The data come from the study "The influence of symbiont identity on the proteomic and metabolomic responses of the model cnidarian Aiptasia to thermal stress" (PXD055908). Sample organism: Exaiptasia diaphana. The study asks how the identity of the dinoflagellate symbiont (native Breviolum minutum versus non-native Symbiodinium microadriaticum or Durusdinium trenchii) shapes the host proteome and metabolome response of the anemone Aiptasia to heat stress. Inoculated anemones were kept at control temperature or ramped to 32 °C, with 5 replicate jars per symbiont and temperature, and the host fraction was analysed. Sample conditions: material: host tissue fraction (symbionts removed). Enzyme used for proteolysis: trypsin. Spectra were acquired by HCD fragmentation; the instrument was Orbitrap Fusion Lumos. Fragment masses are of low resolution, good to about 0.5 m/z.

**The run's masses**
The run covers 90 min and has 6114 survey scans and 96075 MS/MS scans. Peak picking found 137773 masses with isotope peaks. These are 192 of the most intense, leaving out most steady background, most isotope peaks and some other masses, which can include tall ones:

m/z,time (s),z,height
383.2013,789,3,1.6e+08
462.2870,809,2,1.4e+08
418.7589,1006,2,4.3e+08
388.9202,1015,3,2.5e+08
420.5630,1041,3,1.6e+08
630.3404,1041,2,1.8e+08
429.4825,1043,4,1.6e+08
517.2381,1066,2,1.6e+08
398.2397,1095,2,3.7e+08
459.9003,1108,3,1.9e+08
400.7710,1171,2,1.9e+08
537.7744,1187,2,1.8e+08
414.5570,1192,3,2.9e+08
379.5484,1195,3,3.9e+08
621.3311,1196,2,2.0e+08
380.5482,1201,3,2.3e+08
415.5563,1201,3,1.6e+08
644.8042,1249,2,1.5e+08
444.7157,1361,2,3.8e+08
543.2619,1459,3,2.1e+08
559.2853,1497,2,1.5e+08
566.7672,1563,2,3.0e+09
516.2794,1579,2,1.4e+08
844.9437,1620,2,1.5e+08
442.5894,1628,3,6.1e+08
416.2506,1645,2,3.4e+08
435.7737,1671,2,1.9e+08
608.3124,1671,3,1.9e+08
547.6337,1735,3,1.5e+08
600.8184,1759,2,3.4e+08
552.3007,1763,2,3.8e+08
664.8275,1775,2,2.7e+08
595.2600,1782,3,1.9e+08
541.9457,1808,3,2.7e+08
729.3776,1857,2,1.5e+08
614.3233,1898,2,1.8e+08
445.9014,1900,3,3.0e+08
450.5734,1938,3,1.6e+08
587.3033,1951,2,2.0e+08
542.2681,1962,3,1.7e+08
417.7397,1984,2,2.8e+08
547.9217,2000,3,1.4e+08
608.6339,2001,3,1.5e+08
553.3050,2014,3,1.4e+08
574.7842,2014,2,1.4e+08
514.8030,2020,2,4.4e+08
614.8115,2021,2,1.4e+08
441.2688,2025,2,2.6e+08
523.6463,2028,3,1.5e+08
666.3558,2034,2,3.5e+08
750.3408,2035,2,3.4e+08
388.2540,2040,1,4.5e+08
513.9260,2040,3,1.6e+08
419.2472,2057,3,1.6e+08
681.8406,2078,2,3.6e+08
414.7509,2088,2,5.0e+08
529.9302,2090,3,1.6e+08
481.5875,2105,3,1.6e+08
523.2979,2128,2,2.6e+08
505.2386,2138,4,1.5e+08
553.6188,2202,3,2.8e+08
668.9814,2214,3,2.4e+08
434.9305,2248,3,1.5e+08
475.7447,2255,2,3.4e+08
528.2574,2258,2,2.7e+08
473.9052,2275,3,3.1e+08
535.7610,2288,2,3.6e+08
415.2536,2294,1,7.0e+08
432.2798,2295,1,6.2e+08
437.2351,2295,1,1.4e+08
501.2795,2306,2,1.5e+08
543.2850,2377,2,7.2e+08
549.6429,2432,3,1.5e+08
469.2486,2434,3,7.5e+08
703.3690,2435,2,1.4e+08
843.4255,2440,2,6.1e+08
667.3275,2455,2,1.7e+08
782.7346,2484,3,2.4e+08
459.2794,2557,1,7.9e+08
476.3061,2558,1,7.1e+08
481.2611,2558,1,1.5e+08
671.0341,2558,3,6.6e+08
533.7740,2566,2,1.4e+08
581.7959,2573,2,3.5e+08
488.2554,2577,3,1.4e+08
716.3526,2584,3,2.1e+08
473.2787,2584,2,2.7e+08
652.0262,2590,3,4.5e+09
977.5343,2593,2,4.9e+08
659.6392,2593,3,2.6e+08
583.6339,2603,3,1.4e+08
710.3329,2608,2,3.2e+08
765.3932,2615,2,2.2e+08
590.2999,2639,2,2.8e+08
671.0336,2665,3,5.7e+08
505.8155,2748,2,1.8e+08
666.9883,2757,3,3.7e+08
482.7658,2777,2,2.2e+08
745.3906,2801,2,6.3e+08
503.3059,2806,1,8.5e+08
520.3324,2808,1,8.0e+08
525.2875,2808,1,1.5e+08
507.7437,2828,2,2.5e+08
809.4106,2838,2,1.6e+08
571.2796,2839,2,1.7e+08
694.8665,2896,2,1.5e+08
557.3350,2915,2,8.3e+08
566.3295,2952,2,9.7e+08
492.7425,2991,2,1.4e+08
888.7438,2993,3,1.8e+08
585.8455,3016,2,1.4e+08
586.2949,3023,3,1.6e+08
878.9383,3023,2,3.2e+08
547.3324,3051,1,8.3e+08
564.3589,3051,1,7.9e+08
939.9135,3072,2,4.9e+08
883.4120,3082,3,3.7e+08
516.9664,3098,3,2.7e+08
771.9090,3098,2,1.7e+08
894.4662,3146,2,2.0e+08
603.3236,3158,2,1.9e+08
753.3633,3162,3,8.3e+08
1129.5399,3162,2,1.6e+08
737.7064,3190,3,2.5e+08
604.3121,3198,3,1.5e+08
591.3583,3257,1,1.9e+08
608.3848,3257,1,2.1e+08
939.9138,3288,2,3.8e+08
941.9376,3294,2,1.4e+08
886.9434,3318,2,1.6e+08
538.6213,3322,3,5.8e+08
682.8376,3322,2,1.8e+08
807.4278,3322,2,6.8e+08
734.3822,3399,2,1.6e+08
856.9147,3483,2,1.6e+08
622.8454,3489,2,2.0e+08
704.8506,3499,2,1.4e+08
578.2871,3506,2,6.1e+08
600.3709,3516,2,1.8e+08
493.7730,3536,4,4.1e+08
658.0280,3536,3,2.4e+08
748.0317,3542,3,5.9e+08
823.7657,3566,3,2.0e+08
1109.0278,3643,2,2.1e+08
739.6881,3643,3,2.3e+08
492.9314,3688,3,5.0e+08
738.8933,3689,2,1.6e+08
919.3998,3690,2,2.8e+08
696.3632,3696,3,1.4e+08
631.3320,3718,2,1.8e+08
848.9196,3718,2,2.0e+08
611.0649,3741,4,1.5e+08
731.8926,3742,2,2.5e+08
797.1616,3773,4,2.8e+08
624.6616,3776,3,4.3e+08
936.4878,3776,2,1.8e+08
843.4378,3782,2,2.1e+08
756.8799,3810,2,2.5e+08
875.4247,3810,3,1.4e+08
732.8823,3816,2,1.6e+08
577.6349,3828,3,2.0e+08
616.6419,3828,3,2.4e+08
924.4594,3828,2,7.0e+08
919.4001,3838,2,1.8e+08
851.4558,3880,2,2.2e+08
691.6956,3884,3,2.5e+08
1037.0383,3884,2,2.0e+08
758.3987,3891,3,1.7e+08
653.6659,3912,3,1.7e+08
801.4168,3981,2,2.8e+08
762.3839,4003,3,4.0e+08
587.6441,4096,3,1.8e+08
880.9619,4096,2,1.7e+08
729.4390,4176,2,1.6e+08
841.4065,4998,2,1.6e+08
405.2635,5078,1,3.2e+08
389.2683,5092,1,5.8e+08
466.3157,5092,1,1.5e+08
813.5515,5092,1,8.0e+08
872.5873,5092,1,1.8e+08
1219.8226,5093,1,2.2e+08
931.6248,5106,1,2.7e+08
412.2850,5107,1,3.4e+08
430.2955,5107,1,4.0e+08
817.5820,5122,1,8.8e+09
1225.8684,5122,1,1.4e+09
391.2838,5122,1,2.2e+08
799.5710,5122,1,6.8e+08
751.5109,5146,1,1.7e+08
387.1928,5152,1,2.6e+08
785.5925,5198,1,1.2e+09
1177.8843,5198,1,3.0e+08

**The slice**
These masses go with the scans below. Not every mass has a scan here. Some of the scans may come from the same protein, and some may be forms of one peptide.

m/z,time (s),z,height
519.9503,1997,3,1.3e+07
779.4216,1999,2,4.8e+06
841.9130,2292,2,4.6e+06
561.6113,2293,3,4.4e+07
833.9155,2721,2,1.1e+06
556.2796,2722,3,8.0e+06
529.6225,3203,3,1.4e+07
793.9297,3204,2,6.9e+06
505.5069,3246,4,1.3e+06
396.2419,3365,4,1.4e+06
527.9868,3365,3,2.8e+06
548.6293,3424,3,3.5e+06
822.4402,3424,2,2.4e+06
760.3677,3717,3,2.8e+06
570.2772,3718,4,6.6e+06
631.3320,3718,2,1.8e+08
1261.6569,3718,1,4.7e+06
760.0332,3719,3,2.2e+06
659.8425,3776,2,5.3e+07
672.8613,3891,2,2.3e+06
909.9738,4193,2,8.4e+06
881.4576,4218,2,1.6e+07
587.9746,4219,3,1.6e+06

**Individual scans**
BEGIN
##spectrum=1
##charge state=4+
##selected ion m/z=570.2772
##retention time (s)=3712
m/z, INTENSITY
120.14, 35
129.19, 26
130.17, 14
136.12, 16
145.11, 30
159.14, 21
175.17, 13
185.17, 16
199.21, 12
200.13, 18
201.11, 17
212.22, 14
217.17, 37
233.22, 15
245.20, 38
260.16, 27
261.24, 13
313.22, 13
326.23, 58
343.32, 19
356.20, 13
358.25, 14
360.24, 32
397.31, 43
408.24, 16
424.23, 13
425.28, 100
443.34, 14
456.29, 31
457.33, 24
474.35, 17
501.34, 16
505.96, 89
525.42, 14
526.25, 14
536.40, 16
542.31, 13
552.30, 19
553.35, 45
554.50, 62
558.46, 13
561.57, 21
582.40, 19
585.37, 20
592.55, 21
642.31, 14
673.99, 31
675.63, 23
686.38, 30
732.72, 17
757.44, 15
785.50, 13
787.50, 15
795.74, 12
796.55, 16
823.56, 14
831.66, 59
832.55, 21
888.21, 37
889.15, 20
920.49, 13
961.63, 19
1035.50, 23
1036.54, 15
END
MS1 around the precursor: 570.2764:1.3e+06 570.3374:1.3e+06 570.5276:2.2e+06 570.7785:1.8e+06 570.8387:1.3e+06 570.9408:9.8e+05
Fragment annotation: 120.14 imm F; 136.12 imm Y; 145.11 b2+; 159.14 imm W; 175.17 y1+; 200.13 y3++; 245.20 y2-NH3+; 260.16 b3+; 456.29 y4+; 558.46 b10++; 582.40 y10++; 585.37 y5+; 673.99 y17+++; 675.63 y11++; 686.38 y6+; 757.44 y7+; 831.66 y14++; 888.21 y15++; 920.49 y8+; 961.63 y16++; 1035.50 y9+; 1036.54 y9+ isotope
Hits:
  SGDPFIAQLWKDYATEGHSR | 0.99
From: Myosin heavy chain (A0A913XA98)

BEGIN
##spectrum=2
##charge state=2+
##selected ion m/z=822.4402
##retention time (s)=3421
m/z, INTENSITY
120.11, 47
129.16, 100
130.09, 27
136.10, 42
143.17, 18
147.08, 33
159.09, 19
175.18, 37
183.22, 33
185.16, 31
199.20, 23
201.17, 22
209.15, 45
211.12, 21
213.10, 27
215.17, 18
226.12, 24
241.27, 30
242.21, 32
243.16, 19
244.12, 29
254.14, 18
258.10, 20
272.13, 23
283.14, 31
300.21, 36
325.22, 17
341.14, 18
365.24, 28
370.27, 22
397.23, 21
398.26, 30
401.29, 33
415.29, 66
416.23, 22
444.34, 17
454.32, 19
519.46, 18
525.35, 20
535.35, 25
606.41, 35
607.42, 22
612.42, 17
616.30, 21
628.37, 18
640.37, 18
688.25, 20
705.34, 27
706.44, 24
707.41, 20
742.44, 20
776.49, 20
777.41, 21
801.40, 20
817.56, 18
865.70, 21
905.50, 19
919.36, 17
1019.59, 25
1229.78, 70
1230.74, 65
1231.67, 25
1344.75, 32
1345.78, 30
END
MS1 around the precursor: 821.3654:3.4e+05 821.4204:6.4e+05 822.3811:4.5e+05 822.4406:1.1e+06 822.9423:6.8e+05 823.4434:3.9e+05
Fragment annotation: 120.11 imm F; 129.16 y1-H2O+; 147.08 y1+; 201.17 y2-NH3+; 272.13 a2+; 283.14 b2-NH3+; 300.21 b2+; 365.24 y3+; 397.23 b3-H2O+; 398.26 b3-NH3+; 415.29 b3+; 416.23 b3+ isotope; 535.35 y5+; 606.41 y6+; 640.37 b12++; 705.34 y7+; 776.49 y8+; 905.50 y9+; 1019.59 y10+; 1229.78 y12+; 1230.74 y12+ isotope; 1344.75 y13+; 1345.78 y13+ isotope
Hits:
  [+57.0215]-NKDPINEAVAGIFAK | 0.70
From: Myosin heavy chain (A0A913XA98), if the peptide is right

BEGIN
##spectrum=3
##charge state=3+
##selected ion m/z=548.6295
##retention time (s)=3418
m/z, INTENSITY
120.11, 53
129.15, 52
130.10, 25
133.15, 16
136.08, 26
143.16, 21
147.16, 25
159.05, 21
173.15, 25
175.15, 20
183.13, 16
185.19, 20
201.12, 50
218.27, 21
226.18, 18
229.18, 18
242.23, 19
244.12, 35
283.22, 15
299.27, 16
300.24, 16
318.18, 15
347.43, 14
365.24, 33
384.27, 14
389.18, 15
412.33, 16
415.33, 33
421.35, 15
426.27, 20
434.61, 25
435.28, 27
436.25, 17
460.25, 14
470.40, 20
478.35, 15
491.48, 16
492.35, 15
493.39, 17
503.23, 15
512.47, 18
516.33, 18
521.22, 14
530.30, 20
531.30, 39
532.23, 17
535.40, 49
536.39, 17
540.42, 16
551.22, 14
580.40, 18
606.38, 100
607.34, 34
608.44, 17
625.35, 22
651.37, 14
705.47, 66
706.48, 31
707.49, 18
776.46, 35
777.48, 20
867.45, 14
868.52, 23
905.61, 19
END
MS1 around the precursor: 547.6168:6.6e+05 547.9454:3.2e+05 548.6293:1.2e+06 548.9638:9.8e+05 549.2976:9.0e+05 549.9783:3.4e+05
Fragment annotation: 120.11 imm F; 129.15 y1-H2O+; 147.16 y1+; 183.13 y3++; 201.12 y2-NH3+; 218.27 y2+; 283.22 b2-NH3+; 300.24 b2+; 365.24 y3+; 415.33 b3+; 470.40 b8++; 478.35 y4+; 535.40 y5+; 536.39 y5+ isotope; 606.38 y6+; 607.34 y6+ isotope; 625.35 b5+; 705.47 y7+; 706.48 y7+ isotope; 776.46 y8+; 777.48 y8+ isotope; 868.52 b7+; 905.61 y9+
Hits:
  [+57.0215]-NKDPINEAVAGIFAK | 0.65
From: Myosin heavy chain (A0A913XA98), if the peptide is right

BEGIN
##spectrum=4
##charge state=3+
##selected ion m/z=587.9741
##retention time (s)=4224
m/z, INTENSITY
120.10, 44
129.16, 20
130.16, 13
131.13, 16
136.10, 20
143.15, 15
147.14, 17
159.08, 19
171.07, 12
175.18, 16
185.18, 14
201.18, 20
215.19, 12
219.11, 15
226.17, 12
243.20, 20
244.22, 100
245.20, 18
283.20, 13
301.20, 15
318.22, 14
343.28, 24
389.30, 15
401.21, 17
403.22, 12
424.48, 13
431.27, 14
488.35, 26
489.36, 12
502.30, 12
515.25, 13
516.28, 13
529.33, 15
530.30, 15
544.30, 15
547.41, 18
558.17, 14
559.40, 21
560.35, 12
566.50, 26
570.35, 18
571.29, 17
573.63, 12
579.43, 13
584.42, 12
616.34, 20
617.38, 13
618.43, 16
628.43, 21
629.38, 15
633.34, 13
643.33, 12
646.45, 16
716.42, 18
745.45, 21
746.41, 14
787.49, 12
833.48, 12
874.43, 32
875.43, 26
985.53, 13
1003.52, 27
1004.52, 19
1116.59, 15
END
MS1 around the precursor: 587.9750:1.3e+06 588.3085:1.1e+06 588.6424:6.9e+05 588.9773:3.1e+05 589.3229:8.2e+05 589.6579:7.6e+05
Fragment annotation: 120.10 imm F; 129.16 y1-H2O+; 131.13 a2+; 147.14 y1+; 159.08 b2+; 226.17 y2-H2O+; 244.22 y2+; 301.20 a4+; 343.28 y3+; 502.30 y8++; 529.33 b6-H2O+; 547.41 b6+; 616.34 y5+; 618.43 a7+; 628.43 b7-H2O+; 646.45 b7+; 745.45 y6+; 874.43 y7+; 1003.52 y8+; 1004.52 y8+ isotope; 1116.59 y9+
Hits:
  GTGIFAVLEEEC[+57.0215]IVPK | 0.99
From: Myosin heavy chain (A0A913XA98)

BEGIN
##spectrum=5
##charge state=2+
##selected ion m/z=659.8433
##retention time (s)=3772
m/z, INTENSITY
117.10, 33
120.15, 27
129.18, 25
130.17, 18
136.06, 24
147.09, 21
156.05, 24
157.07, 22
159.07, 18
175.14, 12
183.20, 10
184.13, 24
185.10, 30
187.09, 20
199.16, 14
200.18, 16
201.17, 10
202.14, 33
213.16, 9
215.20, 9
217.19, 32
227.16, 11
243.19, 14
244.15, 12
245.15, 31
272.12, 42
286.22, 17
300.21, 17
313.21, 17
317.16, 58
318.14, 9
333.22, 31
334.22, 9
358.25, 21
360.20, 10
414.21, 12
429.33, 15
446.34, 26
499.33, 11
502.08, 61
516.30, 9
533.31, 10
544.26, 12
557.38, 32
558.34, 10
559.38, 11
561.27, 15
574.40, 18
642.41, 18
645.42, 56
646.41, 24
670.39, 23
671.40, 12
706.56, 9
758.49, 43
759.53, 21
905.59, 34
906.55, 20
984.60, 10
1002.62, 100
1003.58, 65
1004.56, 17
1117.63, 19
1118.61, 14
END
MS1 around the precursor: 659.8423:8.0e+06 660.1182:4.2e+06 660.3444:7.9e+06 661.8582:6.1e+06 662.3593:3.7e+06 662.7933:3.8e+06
Fragment annotation: 117.10 a1+; 120.15 imm F; 129.18 y1-H2O+; 147.09 y1+; 159.07 imm W; 184.13 b2-H2O+; 202.14 b2+; 317.16 b3+; 333.22 y2+; 414.21 b4+; 429.33 y3-NH3+; 446.34 y3+; 502.08 y8++; 533.31 a5+; 557.38 y4-NH3+; 558.34 y4-NH3+ isotope; 559.38 y9++; 561.27 b5+; 574.40 y4+; 645.42 y5+; 646.41 y5+ isotope; 758.49 y6+; 759.53 y6+ isotope; 905.59 y7+; 906.55 y7+ isotope; 1002.62 y8+; 1003.58 y8+ isotope; 1117.63 y9+; 1118.61 y9+ isotope
Hits:
  [+57.0215]-SGDPFIAQLWK | 0.70
From: Myosin heavy chain (A0A913XA98), if the peptide is right

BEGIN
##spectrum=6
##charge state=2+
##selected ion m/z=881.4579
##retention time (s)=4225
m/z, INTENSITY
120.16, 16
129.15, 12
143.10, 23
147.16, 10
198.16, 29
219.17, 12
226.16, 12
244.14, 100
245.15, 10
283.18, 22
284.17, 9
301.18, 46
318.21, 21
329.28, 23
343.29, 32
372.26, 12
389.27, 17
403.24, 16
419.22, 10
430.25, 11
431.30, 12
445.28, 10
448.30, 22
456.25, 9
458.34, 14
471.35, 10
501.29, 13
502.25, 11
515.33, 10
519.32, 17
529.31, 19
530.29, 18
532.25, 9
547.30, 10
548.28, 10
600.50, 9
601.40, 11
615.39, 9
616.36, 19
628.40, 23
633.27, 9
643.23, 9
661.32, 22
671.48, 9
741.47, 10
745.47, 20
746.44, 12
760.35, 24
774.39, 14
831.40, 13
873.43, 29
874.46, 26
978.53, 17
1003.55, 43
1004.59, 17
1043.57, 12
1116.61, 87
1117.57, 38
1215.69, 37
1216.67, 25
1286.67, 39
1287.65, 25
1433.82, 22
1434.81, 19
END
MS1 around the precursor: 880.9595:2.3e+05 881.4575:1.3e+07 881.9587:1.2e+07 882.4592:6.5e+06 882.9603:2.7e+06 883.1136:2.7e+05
The same neutral mass as scan 4, at another charge and at about the same time. Shared peaks include that scan's y1+, y2+, y3+, y5+, y6+, y7+, y8+ and y9+.
Fragment annotation: 120.16 imm F; 129.15 y1-H2O+; 147.16 y1+; 198.16 b3-H2O+; 226.16 y2-H2O+; 244.14 y2+; 301.18 a4+; 329.28 b4+; 343.29 y3+; 448.30 a5+; 456.25 y4+; 458.34 b5-H2O+; 519.32 a6+; 529.31 b6-H2O+; 547.30 b6+; 616.36 y5+; 628.40 b7-H2O+; 741.47 b8-H2O+; 745.47 y6+; 746.44 y6+ isotope; 874.46 y7+; 1003.55 y8+; 1004.59 y8+ isotope; 1116.61 y9+; 1117.57 y9+ isotope; 1215.69 y10+; 1216.67 y10+ isotope; 1286.67 y11+; 1287.65 y11+ isotope; 1433.82 y12+; 1434.81 y12+ isotope
Hits:
  GTGIFAVLEEEC[+57.0215]IVPK | 0.99
From: Myosin heavy chain (A0A913XA98)

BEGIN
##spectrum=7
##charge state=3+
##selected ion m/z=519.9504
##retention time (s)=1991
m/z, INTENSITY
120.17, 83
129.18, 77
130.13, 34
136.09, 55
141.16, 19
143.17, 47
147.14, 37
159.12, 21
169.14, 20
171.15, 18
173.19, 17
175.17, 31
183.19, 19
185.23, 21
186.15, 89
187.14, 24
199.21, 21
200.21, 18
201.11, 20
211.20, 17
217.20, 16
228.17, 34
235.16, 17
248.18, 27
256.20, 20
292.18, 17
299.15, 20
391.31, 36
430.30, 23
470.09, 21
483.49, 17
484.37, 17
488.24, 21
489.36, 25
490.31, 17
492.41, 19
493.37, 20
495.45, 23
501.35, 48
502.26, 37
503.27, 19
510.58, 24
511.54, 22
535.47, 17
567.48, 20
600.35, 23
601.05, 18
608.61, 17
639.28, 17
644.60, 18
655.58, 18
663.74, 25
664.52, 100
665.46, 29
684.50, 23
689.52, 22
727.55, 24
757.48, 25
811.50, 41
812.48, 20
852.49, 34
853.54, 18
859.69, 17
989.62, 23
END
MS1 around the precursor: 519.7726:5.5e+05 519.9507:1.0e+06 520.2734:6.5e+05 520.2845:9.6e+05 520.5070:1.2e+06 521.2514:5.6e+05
Fragment annotation: 129.18 y1-H2O+; 136.09 imm Y; 147.14 y1+; 186.15 a2+; 248.18 y2+; 489.36 y5+; 495.45 y9++; 535.47 b9++; 689.52 y7+; 852.49 y8+; 853.54 y8+ isotope; 989.62 y9+
Hits:
  NVQQVHYSIGALTK | 0.90
From: Myosin heavy chain (A0A913XA98)

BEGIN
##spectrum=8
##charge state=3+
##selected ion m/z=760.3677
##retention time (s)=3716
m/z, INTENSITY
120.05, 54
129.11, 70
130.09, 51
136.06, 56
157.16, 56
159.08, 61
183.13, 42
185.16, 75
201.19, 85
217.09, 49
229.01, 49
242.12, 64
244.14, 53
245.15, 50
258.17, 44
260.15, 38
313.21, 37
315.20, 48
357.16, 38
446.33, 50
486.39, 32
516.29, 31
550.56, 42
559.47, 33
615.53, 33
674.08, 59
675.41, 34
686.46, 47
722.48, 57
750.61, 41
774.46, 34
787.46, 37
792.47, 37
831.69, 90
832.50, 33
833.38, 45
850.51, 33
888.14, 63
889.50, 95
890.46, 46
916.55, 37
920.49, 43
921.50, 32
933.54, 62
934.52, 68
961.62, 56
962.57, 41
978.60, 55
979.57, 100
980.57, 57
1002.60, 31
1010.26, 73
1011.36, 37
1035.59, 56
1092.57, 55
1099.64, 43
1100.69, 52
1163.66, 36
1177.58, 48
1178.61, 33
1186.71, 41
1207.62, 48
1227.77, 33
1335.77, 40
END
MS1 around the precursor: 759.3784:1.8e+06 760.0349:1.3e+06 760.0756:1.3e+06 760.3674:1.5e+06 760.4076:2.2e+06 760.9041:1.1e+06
Fragment annotation: 120.05 imm F; 136.06 imm Y; 157.16 y1-H2O+; 159.08 imm W; 260.15 b3+; 357.16 b4+; 675.41 y11++; 686.46 y6+; 831.69 y14++; 888.14 y15++; 920.49 y8+; 921.50 y8+ isotope; 961.62 y16++; 1010.26 y17++; 1035.59 y9+; 1163.66 y10+
Hits:
  SGDPFIAQLWKDYATEGHSR isolated at M+1 | 0.99
From: Myosin heavy chain (A0A913XA98)

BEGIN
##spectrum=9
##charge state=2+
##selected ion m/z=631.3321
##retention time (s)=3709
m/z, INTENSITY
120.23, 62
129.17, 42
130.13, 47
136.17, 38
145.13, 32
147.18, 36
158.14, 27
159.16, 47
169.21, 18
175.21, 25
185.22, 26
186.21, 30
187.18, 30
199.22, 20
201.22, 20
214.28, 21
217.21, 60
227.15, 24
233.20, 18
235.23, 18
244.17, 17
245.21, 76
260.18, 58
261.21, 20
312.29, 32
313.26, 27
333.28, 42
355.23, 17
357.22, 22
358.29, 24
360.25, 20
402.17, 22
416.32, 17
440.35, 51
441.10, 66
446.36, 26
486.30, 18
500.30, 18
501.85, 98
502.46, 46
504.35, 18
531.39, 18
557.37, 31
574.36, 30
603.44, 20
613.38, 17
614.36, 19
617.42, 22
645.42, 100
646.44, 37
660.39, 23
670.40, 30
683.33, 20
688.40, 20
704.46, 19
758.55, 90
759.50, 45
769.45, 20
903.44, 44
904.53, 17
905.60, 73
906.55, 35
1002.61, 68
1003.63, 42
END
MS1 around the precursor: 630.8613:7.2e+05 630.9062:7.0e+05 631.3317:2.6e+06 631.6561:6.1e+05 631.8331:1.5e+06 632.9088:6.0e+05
Fragment annotation: 120.23 imm F; 129.17 y1-H2O+; 145.13 b2+; 147.18 y1+; 159.16 imm W; 260.18 b3+; 333.28 y2+; 357.22 b4+; 446.36 y3+; 486.30 b5-H2O+; 501.85 y8++; 504.35 b5+; 574.36 y4+; 617.42 b6+; 645.42 y5+; 646.44 y5+ isotope; 660.39 a7+; 670.40 b7-H2O+; 688.40 b7+; 758.55 y6+; 759.50 y6+ isotope; 905.60 y7+; 906.55 y7+ isotope; 1002.61 y8+; 1003.63 y8+ isotope
Hits:
  SGDPFIAQLWK | 0.99
From: Myosin heavy chain (A0A913XA98)

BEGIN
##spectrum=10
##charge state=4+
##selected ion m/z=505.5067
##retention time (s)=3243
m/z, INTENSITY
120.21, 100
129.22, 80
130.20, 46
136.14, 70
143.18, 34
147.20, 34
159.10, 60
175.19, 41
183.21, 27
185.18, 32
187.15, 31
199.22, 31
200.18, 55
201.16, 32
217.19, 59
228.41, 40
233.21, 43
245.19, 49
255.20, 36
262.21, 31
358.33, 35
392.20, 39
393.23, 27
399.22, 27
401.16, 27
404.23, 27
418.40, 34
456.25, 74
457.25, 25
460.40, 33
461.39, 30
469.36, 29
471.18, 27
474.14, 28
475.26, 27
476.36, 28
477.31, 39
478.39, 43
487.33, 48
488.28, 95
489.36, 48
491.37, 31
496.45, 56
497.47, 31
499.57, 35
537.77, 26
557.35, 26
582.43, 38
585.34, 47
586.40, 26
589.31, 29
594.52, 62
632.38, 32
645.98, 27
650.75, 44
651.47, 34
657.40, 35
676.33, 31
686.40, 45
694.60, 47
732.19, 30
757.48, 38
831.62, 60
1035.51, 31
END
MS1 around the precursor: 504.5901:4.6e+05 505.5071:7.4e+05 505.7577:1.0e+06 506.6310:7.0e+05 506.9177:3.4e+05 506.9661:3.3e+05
Compared with scan 1, this peptide measures about 259.08 Da lighter. Shared peaks include scan 1's y1+, y4+, y5+, y6+, y7+, y9+, y10++ and y14++.
Fragment annotation: 120.21 imm F; 136.14 imm Y; 159.10 imm W; 175.19 y1+; 217.19 a2+; 245.19 b2+; 262.21 y2+; 358.33 b3+; 399.22 y3+; 456.25 y4+; 457.25 y4+ isotope; 557.35 b5+; 582.43 y10++; 585.34 y5+; 686.40 y6+; 732.19 y12++; 757.48 y7+; 831.62 y14++; 1035.51 y9+
Hits:
  PFIAQLWKDYATEGHSR | 0.99
From: Myosin heavy chain (A0A913XA98)

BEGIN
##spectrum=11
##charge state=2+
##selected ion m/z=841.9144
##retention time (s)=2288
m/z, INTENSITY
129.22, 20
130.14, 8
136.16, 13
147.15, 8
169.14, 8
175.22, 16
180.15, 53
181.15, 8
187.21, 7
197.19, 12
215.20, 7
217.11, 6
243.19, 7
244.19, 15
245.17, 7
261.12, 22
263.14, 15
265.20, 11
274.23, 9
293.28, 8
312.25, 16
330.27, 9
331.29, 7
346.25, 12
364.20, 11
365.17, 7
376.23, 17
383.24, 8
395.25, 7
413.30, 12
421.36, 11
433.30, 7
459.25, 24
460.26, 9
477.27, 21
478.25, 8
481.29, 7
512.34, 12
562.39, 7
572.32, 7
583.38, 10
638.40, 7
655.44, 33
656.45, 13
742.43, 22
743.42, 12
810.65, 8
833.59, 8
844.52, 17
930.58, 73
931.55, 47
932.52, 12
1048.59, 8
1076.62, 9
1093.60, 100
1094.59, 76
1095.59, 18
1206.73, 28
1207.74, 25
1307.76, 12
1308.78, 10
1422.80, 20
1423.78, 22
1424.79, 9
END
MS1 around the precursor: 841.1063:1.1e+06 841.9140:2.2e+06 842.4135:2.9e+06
Fragment annotation: 136.16 imm Y; 175.22 y1+; 243.19 b2-H2O+; 244.19 b2-NH3+; 261.12 b2+; 274.23 y2+; 376.23 b3+; 413.30 y7-H2O++; 421.36 y3+; 459.25 b4-H2O+; 460.26 b4-H2O+ isotope; 477.27 b4+; 478.25 b4+ isotope; 562.39 a5+; 572.32 b5-H2O+; 638.40 y5-NH3+; 655.44 y5+; 656.45 y5+ isotope; 742.43 y6+; 743.42 y6+ isotope; 930.58 y8+; 931.55 y8+ isotope; 1076.62 y9-NH3+; 1093.60 y9+; 1094.59 y9+ isotope; 1206.73 y10+; 1207.74 y10+ isotope; 1307.76 y11+; 1308.78 y11+ isotope; 1422.80 y12+; 1423.78 y12+ isotope
Hits:
  LM[+15.9949]DTLYSTSPHFVR | 0.99
From: Myosin heavy chain (A0A913XA98)

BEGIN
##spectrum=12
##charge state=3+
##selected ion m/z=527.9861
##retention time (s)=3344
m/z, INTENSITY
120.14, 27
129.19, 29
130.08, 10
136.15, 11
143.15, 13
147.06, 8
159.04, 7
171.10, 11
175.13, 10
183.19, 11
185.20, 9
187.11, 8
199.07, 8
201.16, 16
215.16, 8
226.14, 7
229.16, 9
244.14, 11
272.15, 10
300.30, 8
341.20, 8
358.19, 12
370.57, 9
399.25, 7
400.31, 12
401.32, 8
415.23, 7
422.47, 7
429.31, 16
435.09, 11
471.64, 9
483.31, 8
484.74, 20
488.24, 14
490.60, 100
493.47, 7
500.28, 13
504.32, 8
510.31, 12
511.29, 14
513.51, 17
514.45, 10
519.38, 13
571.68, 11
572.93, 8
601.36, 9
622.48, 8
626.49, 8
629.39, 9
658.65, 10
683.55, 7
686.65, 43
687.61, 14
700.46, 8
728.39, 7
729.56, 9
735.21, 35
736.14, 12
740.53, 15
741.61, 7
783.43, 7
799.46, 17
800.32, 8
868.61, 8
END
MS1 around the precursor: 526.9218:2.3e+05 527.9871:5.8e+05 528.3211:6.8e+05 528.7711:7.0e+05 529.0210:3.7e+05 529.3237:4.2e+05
Fragment annotation: 120.14 imm F; 175.13 y1+; 183.19 a2+; 272.15 y2+; 400.31 y3+; 435.09 y7++; 490.60 y13+++; 513.51 y4+; 601.36 b6+; 622.48 y10++; 626.49 y5+; 686.65 y12++; 735.21 y13++; 740.53 y6+; 741.61 y6+ isotope; 868.61 y7+
Hits:
  LPGADFIKNIIKPR | 0.99
From: Myosin heavy chain (A0A913XA98)

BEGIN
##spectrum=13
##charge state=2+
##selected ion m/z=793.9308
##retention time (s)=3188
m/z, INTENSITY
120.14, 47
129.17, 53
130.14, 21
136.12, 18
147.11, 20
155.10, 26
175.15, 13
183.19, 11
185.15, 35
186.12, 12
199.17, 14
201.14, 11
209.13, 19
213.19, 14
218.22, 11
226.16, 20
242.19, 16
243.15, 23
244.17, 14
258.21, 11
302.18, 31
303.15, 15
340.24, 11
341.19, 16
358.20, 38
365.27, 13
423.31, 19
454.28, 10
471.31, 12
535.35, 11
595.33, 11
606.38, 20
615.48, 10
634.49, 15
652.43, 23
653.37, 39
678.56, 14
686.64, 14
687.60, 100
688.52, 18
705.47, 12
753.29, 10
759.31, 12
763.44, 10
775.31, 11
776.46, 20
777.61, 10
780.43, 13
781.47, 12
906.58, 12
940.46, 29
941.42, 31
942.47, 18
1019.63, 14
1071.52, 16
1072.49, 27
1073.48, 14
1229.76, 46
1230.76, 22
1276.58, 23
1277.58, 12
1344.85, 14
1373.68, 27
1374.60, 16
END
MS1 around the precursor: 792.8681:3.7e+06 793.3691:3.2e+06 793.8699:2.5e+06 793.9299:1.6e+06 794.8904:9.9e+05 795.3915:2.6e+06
Fragment annotation: 120.14 imm F; 129.17 y1-H2O+; 147.11 y1+; 201.14 y2-NH3+; 218.22 y2+; 226.16 b2-NH3+; 243.15 b2+; 340.24 b3-H2O+; 341.19 b3-NH3+; 358.20 b3+; 365.27 y3+; 535.35 y5+; 606.38 y6+; 615.48 y12++; 705.47 y7+; 776.46 y8+; 777.61 y8+ isotope; 1019.63 y10+; 1229.76 y12+; 1230.76 y12+ isotope; 1344.85 y13+
Hits:
  NKDPINEAVAGIFAK | 0.99
From: Myosin heavy chain (A0A913XA98)

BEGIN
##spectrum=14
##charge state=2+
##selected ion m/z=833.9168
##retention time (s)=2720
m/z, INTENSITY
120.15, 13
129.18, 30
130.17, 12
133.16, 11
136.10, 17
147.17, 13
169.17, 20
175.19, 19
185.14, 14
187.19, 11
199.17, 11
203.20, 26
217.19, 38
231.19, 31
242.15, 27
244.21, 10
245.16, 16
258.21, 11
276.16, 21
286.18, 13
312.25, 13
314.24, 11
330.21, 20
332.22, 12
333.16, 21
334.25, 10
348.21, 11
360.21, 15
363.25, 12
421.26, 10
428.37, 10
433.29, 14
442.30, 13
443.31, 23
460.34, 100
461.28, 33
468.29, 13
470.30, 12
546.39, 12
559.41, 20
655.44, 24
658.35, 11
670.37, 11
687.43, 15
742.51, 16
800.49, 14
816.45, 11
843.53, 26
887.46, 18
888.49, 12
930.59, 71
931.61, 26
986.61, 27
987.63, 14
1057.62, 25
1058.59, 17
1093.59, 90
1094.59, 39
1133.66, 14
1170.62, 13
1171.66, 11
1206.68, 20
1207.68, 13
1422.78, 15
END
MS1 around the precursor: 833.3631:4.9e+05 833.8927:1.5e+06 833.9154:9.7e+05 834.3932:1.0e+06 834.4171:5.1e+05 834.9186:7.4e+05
Against scan 11, this peptide measures about 16.00 Da lighter. Shared peaks include that scan's y1+, y3+, y5+, y6+, y8+, y9+, y10+ and y12+. Shifted by that mass: that scan's b2+ to 245.16, b3+ to 360.21.
Fragment annotation: 120.15 imm F; 136.10 imm Y; 175.19 y1+; 217.19 a2+; 245.16 b2+; 332.22 a3+; 360.21 b3+; 421.26 y3+; 433.29 a4+; 443.31 b4-H2O+; 546.39 a5+; 655.44 y5+; 742.51 y6+; 843.53 y7+; 930.59 y8+; 931.61 y8+ isotope; 1093.59 y9+; 1094.59 y9+ isotope; 1206.68 y10+; 1207.68 y10+ isotope; 1422.78 y12+
Hits:
  LMDTLYSTSPHFVR | 0.99
From: Myosin heavy chain (A0A913XA98)

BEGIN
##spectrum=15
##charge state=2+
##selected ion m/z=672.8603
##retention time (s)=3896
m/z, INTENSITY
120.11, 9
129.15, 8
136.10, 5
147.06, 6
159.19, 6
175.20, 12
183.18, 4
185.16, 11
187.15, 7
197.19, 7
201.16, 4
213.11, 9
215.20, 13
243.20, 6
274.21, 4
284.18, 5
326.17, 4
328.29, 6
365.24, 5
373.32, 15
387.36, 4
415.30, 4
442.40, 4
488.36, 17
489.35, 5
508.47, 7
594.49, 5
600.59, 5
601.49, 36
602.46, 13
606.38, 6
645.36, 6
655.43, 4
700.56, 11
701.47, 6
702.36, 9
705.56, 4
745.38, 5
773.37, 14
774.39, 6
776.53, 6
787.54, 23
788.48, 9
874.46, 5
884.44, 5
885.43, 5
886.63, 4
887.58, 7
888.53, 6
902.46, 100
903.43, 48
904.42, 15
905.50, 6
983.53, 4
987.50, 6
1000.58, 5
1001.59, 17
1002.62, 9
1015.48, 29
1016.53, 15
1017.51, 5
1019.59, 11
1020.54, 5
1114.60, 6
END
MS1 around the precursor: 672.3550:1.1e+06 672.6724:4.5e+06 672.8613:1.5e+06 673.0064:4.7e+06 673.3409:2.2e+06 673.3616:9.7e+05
Compared with scan 13, this peptide measures about 242.14 Da lighter. The peaks in common include scan 13's y1+, y3+, y6+, y7+, y8+ and y10+.
Fragment annotation: 120.11 imm F; 129.15 y1-H2O+; 147.06 y1+; 185.16 a2+; 201.16 y2-NH3+; 213.11 b2+; 326.17 b3+; 365.24 y3+; 606.38 y6+; 705.56 y7+; 776.53 y8+; 887.58 y9-H2O+; 1001.59 y10-H2O+; 1002.62 y10-H2O+ isotope; 1019.59 y10+; 1020.54 y10+ isotope; 1114.60 y11-H2O+
Hits:
  DPINEAVAGIFAK | 0.90
From: Myosin heavy chain (A0A913XA98)

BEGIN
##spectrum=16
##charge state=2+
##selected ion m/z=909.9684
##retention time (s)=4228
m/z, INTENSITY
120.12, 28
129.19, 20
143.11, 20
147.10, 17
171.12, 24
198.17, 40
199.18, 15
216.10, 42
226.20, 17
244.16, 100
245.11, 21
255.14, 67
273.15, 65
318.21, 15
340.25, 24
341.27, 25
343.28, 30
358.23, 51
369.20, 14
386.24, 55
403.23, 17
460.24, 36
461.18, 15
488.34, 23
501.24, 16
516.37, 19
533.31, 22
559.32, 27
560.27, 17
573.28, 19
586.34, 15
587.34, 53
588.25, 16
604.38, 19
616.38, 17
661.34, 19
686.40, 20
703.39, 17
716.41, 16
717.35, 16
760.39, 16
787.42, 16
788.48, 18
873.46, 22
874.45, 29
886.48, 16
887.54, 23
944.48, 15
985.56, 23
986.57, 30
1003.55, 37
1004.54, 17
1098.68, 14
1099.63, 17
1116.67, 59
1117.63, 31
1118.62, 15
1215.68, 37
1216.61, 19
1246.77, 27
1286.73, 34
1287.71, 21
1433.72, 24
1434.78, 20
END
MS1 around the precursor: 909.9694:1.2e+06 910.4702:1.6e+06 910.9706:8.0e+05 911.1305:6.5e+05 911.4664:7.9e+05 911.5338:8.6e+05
Fragment annotation: 120.12 imm F; 129.19 y1-H2O+; 147.10 y1+; 198.17 b2-H2O+; 216.10 b2+; 226.20 y2-H2O+; 244.16 y2+; 255.14 b3-H2O+; 273.15 b3+; 343.28 y3+; 358.23 a4+; 386.24 b4+; 533.31 b5+; 586.34 b6-H2O+; 604.38 b6+; 616.38 y5+; 686.40 b7-NH3+; 703.39 b7+; 788.48 a8+; 874.45 y7+; 1003.55 y8+; 1004.54 y8+ isotope; 1116.67 y9+; 1117.63 y9+ isotope; 1215.68 y10+; 1216.61 y10+ isotope; 1286.73 y11+; 1287.71 y11+ isotope; 1433.72 y12+; 1434.78 y12+ isotope
Hits:
  [+57.0215]-GTGIFAVLEEEC[+57.0215]IVPK | 0.50
From: Myosin heavy chain (A0A913XA98), if the peptide is right

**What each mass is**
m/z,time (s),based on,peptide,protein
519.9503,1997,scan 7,NVQQVHYSIGALTK,Myosin heavy chain (A0A913XA98)
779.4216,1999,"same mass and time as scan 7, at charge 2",NVQQVHYSIGALTK,Myosin heavy chain (A0A913XA98)
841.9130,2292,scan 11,LM[+15.9949]DTLYSTSPHFVR,Myosin heavy chain (A0A913XA98)
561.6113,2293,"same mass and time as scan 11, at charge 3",LM[+15.9949]DTLYSTSPHFVR,Myosin heavy chain (A0A913XA98)
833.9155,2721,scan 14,LMDTLYSTSPHFVR,Myosin heavy chain (A0A913XA98)
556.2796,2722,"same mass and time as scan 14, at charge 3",LMDTLYSTSPHFVR,Myosin heavy chain (A0A913XA98)
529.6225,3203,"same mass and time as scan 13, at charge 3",NKDPINEAVAGIFAK,Myosin heavy chain (A0A913XA98)
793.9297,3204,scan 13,NKDPINEAVAGIFAK,Myosin heavy chain (A0A913XA98)
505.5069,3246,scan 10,PFIAQLWKDYATEGHSR,Myosin heavy chain (A0A913XA98)
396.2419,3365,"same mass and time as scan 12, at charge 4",LPGADFIKNIIKPR,Myosin heavy chain (A0A913XA98)
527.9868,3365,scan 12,LPGADFIKNIIKPR,Myosin heavy chain (A0A913XA98)
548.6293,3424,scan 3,[+57.0215]-NKDPINEAVAGIFAK (uncertain),"Myosin heavy chain (A0A913XA98), if the peptide is right"
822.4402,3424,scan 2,[+57.0215]-NKDPINEAVAGIFAK (uncertain),"Myosin heavy chain (A0A913XA98), if the peptide is right"
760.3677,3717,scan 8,SGDPFIAQLWKDYATEGHSR isolated at M+1,Myosin heavy chain (A0A913XA98)
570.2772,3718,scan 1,SGDPFIAQLWKDYATEGHSR,Myosin heavy chain (A0A913XA98)
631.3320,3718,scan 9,SGDPFIAQLWK,Myosin heavy chain (A0A913XA98)
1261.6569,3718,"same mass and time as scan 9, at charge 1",SGDPFIAQLWK,Myosin heavy chain (A0A913XA98)
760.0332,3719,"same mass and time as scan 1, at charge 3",SGDPFIAQLWKDYATEGHSR,Myosin heavy chain (A0A913XA98)
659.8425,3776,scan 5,[+57.0215]-SGDPFIAQLWK (uncertain),"Myosin heavy chain (A0A913XA98), if the peptide is right"
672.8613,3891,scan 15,DPINEAVAGIFAK,Myosin heavy chain (A0A913XA98)
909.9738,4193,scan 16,[+57.0215]-GTGIFAVLEEEC[+57.0215]IVPK (only a guess),"Myosin heavy chain (A0A913XA98), if the peptide is right"
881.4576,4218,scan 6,GTGIFAVLEEEC[+57.0215]IVPK,Myosin heavy chain (A0A913XA98)
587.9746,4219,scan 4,GTGIFAVLEEEC[+57.0215]IVPK,Myosin heavy chain (A0A913XA98)

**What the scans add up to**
- Scans 1, 4, 6, 7, 8, 9, 10, 11, 12, 13, 14 and 15: 9 peptides of Myosin heavy chain (A0A913XA98). These scans cover residues 383-396, 409-422, 521-536, 592-626 and 645-658 of its 1944 residues. Scans 2, 3, 5 and 16 may belong here too.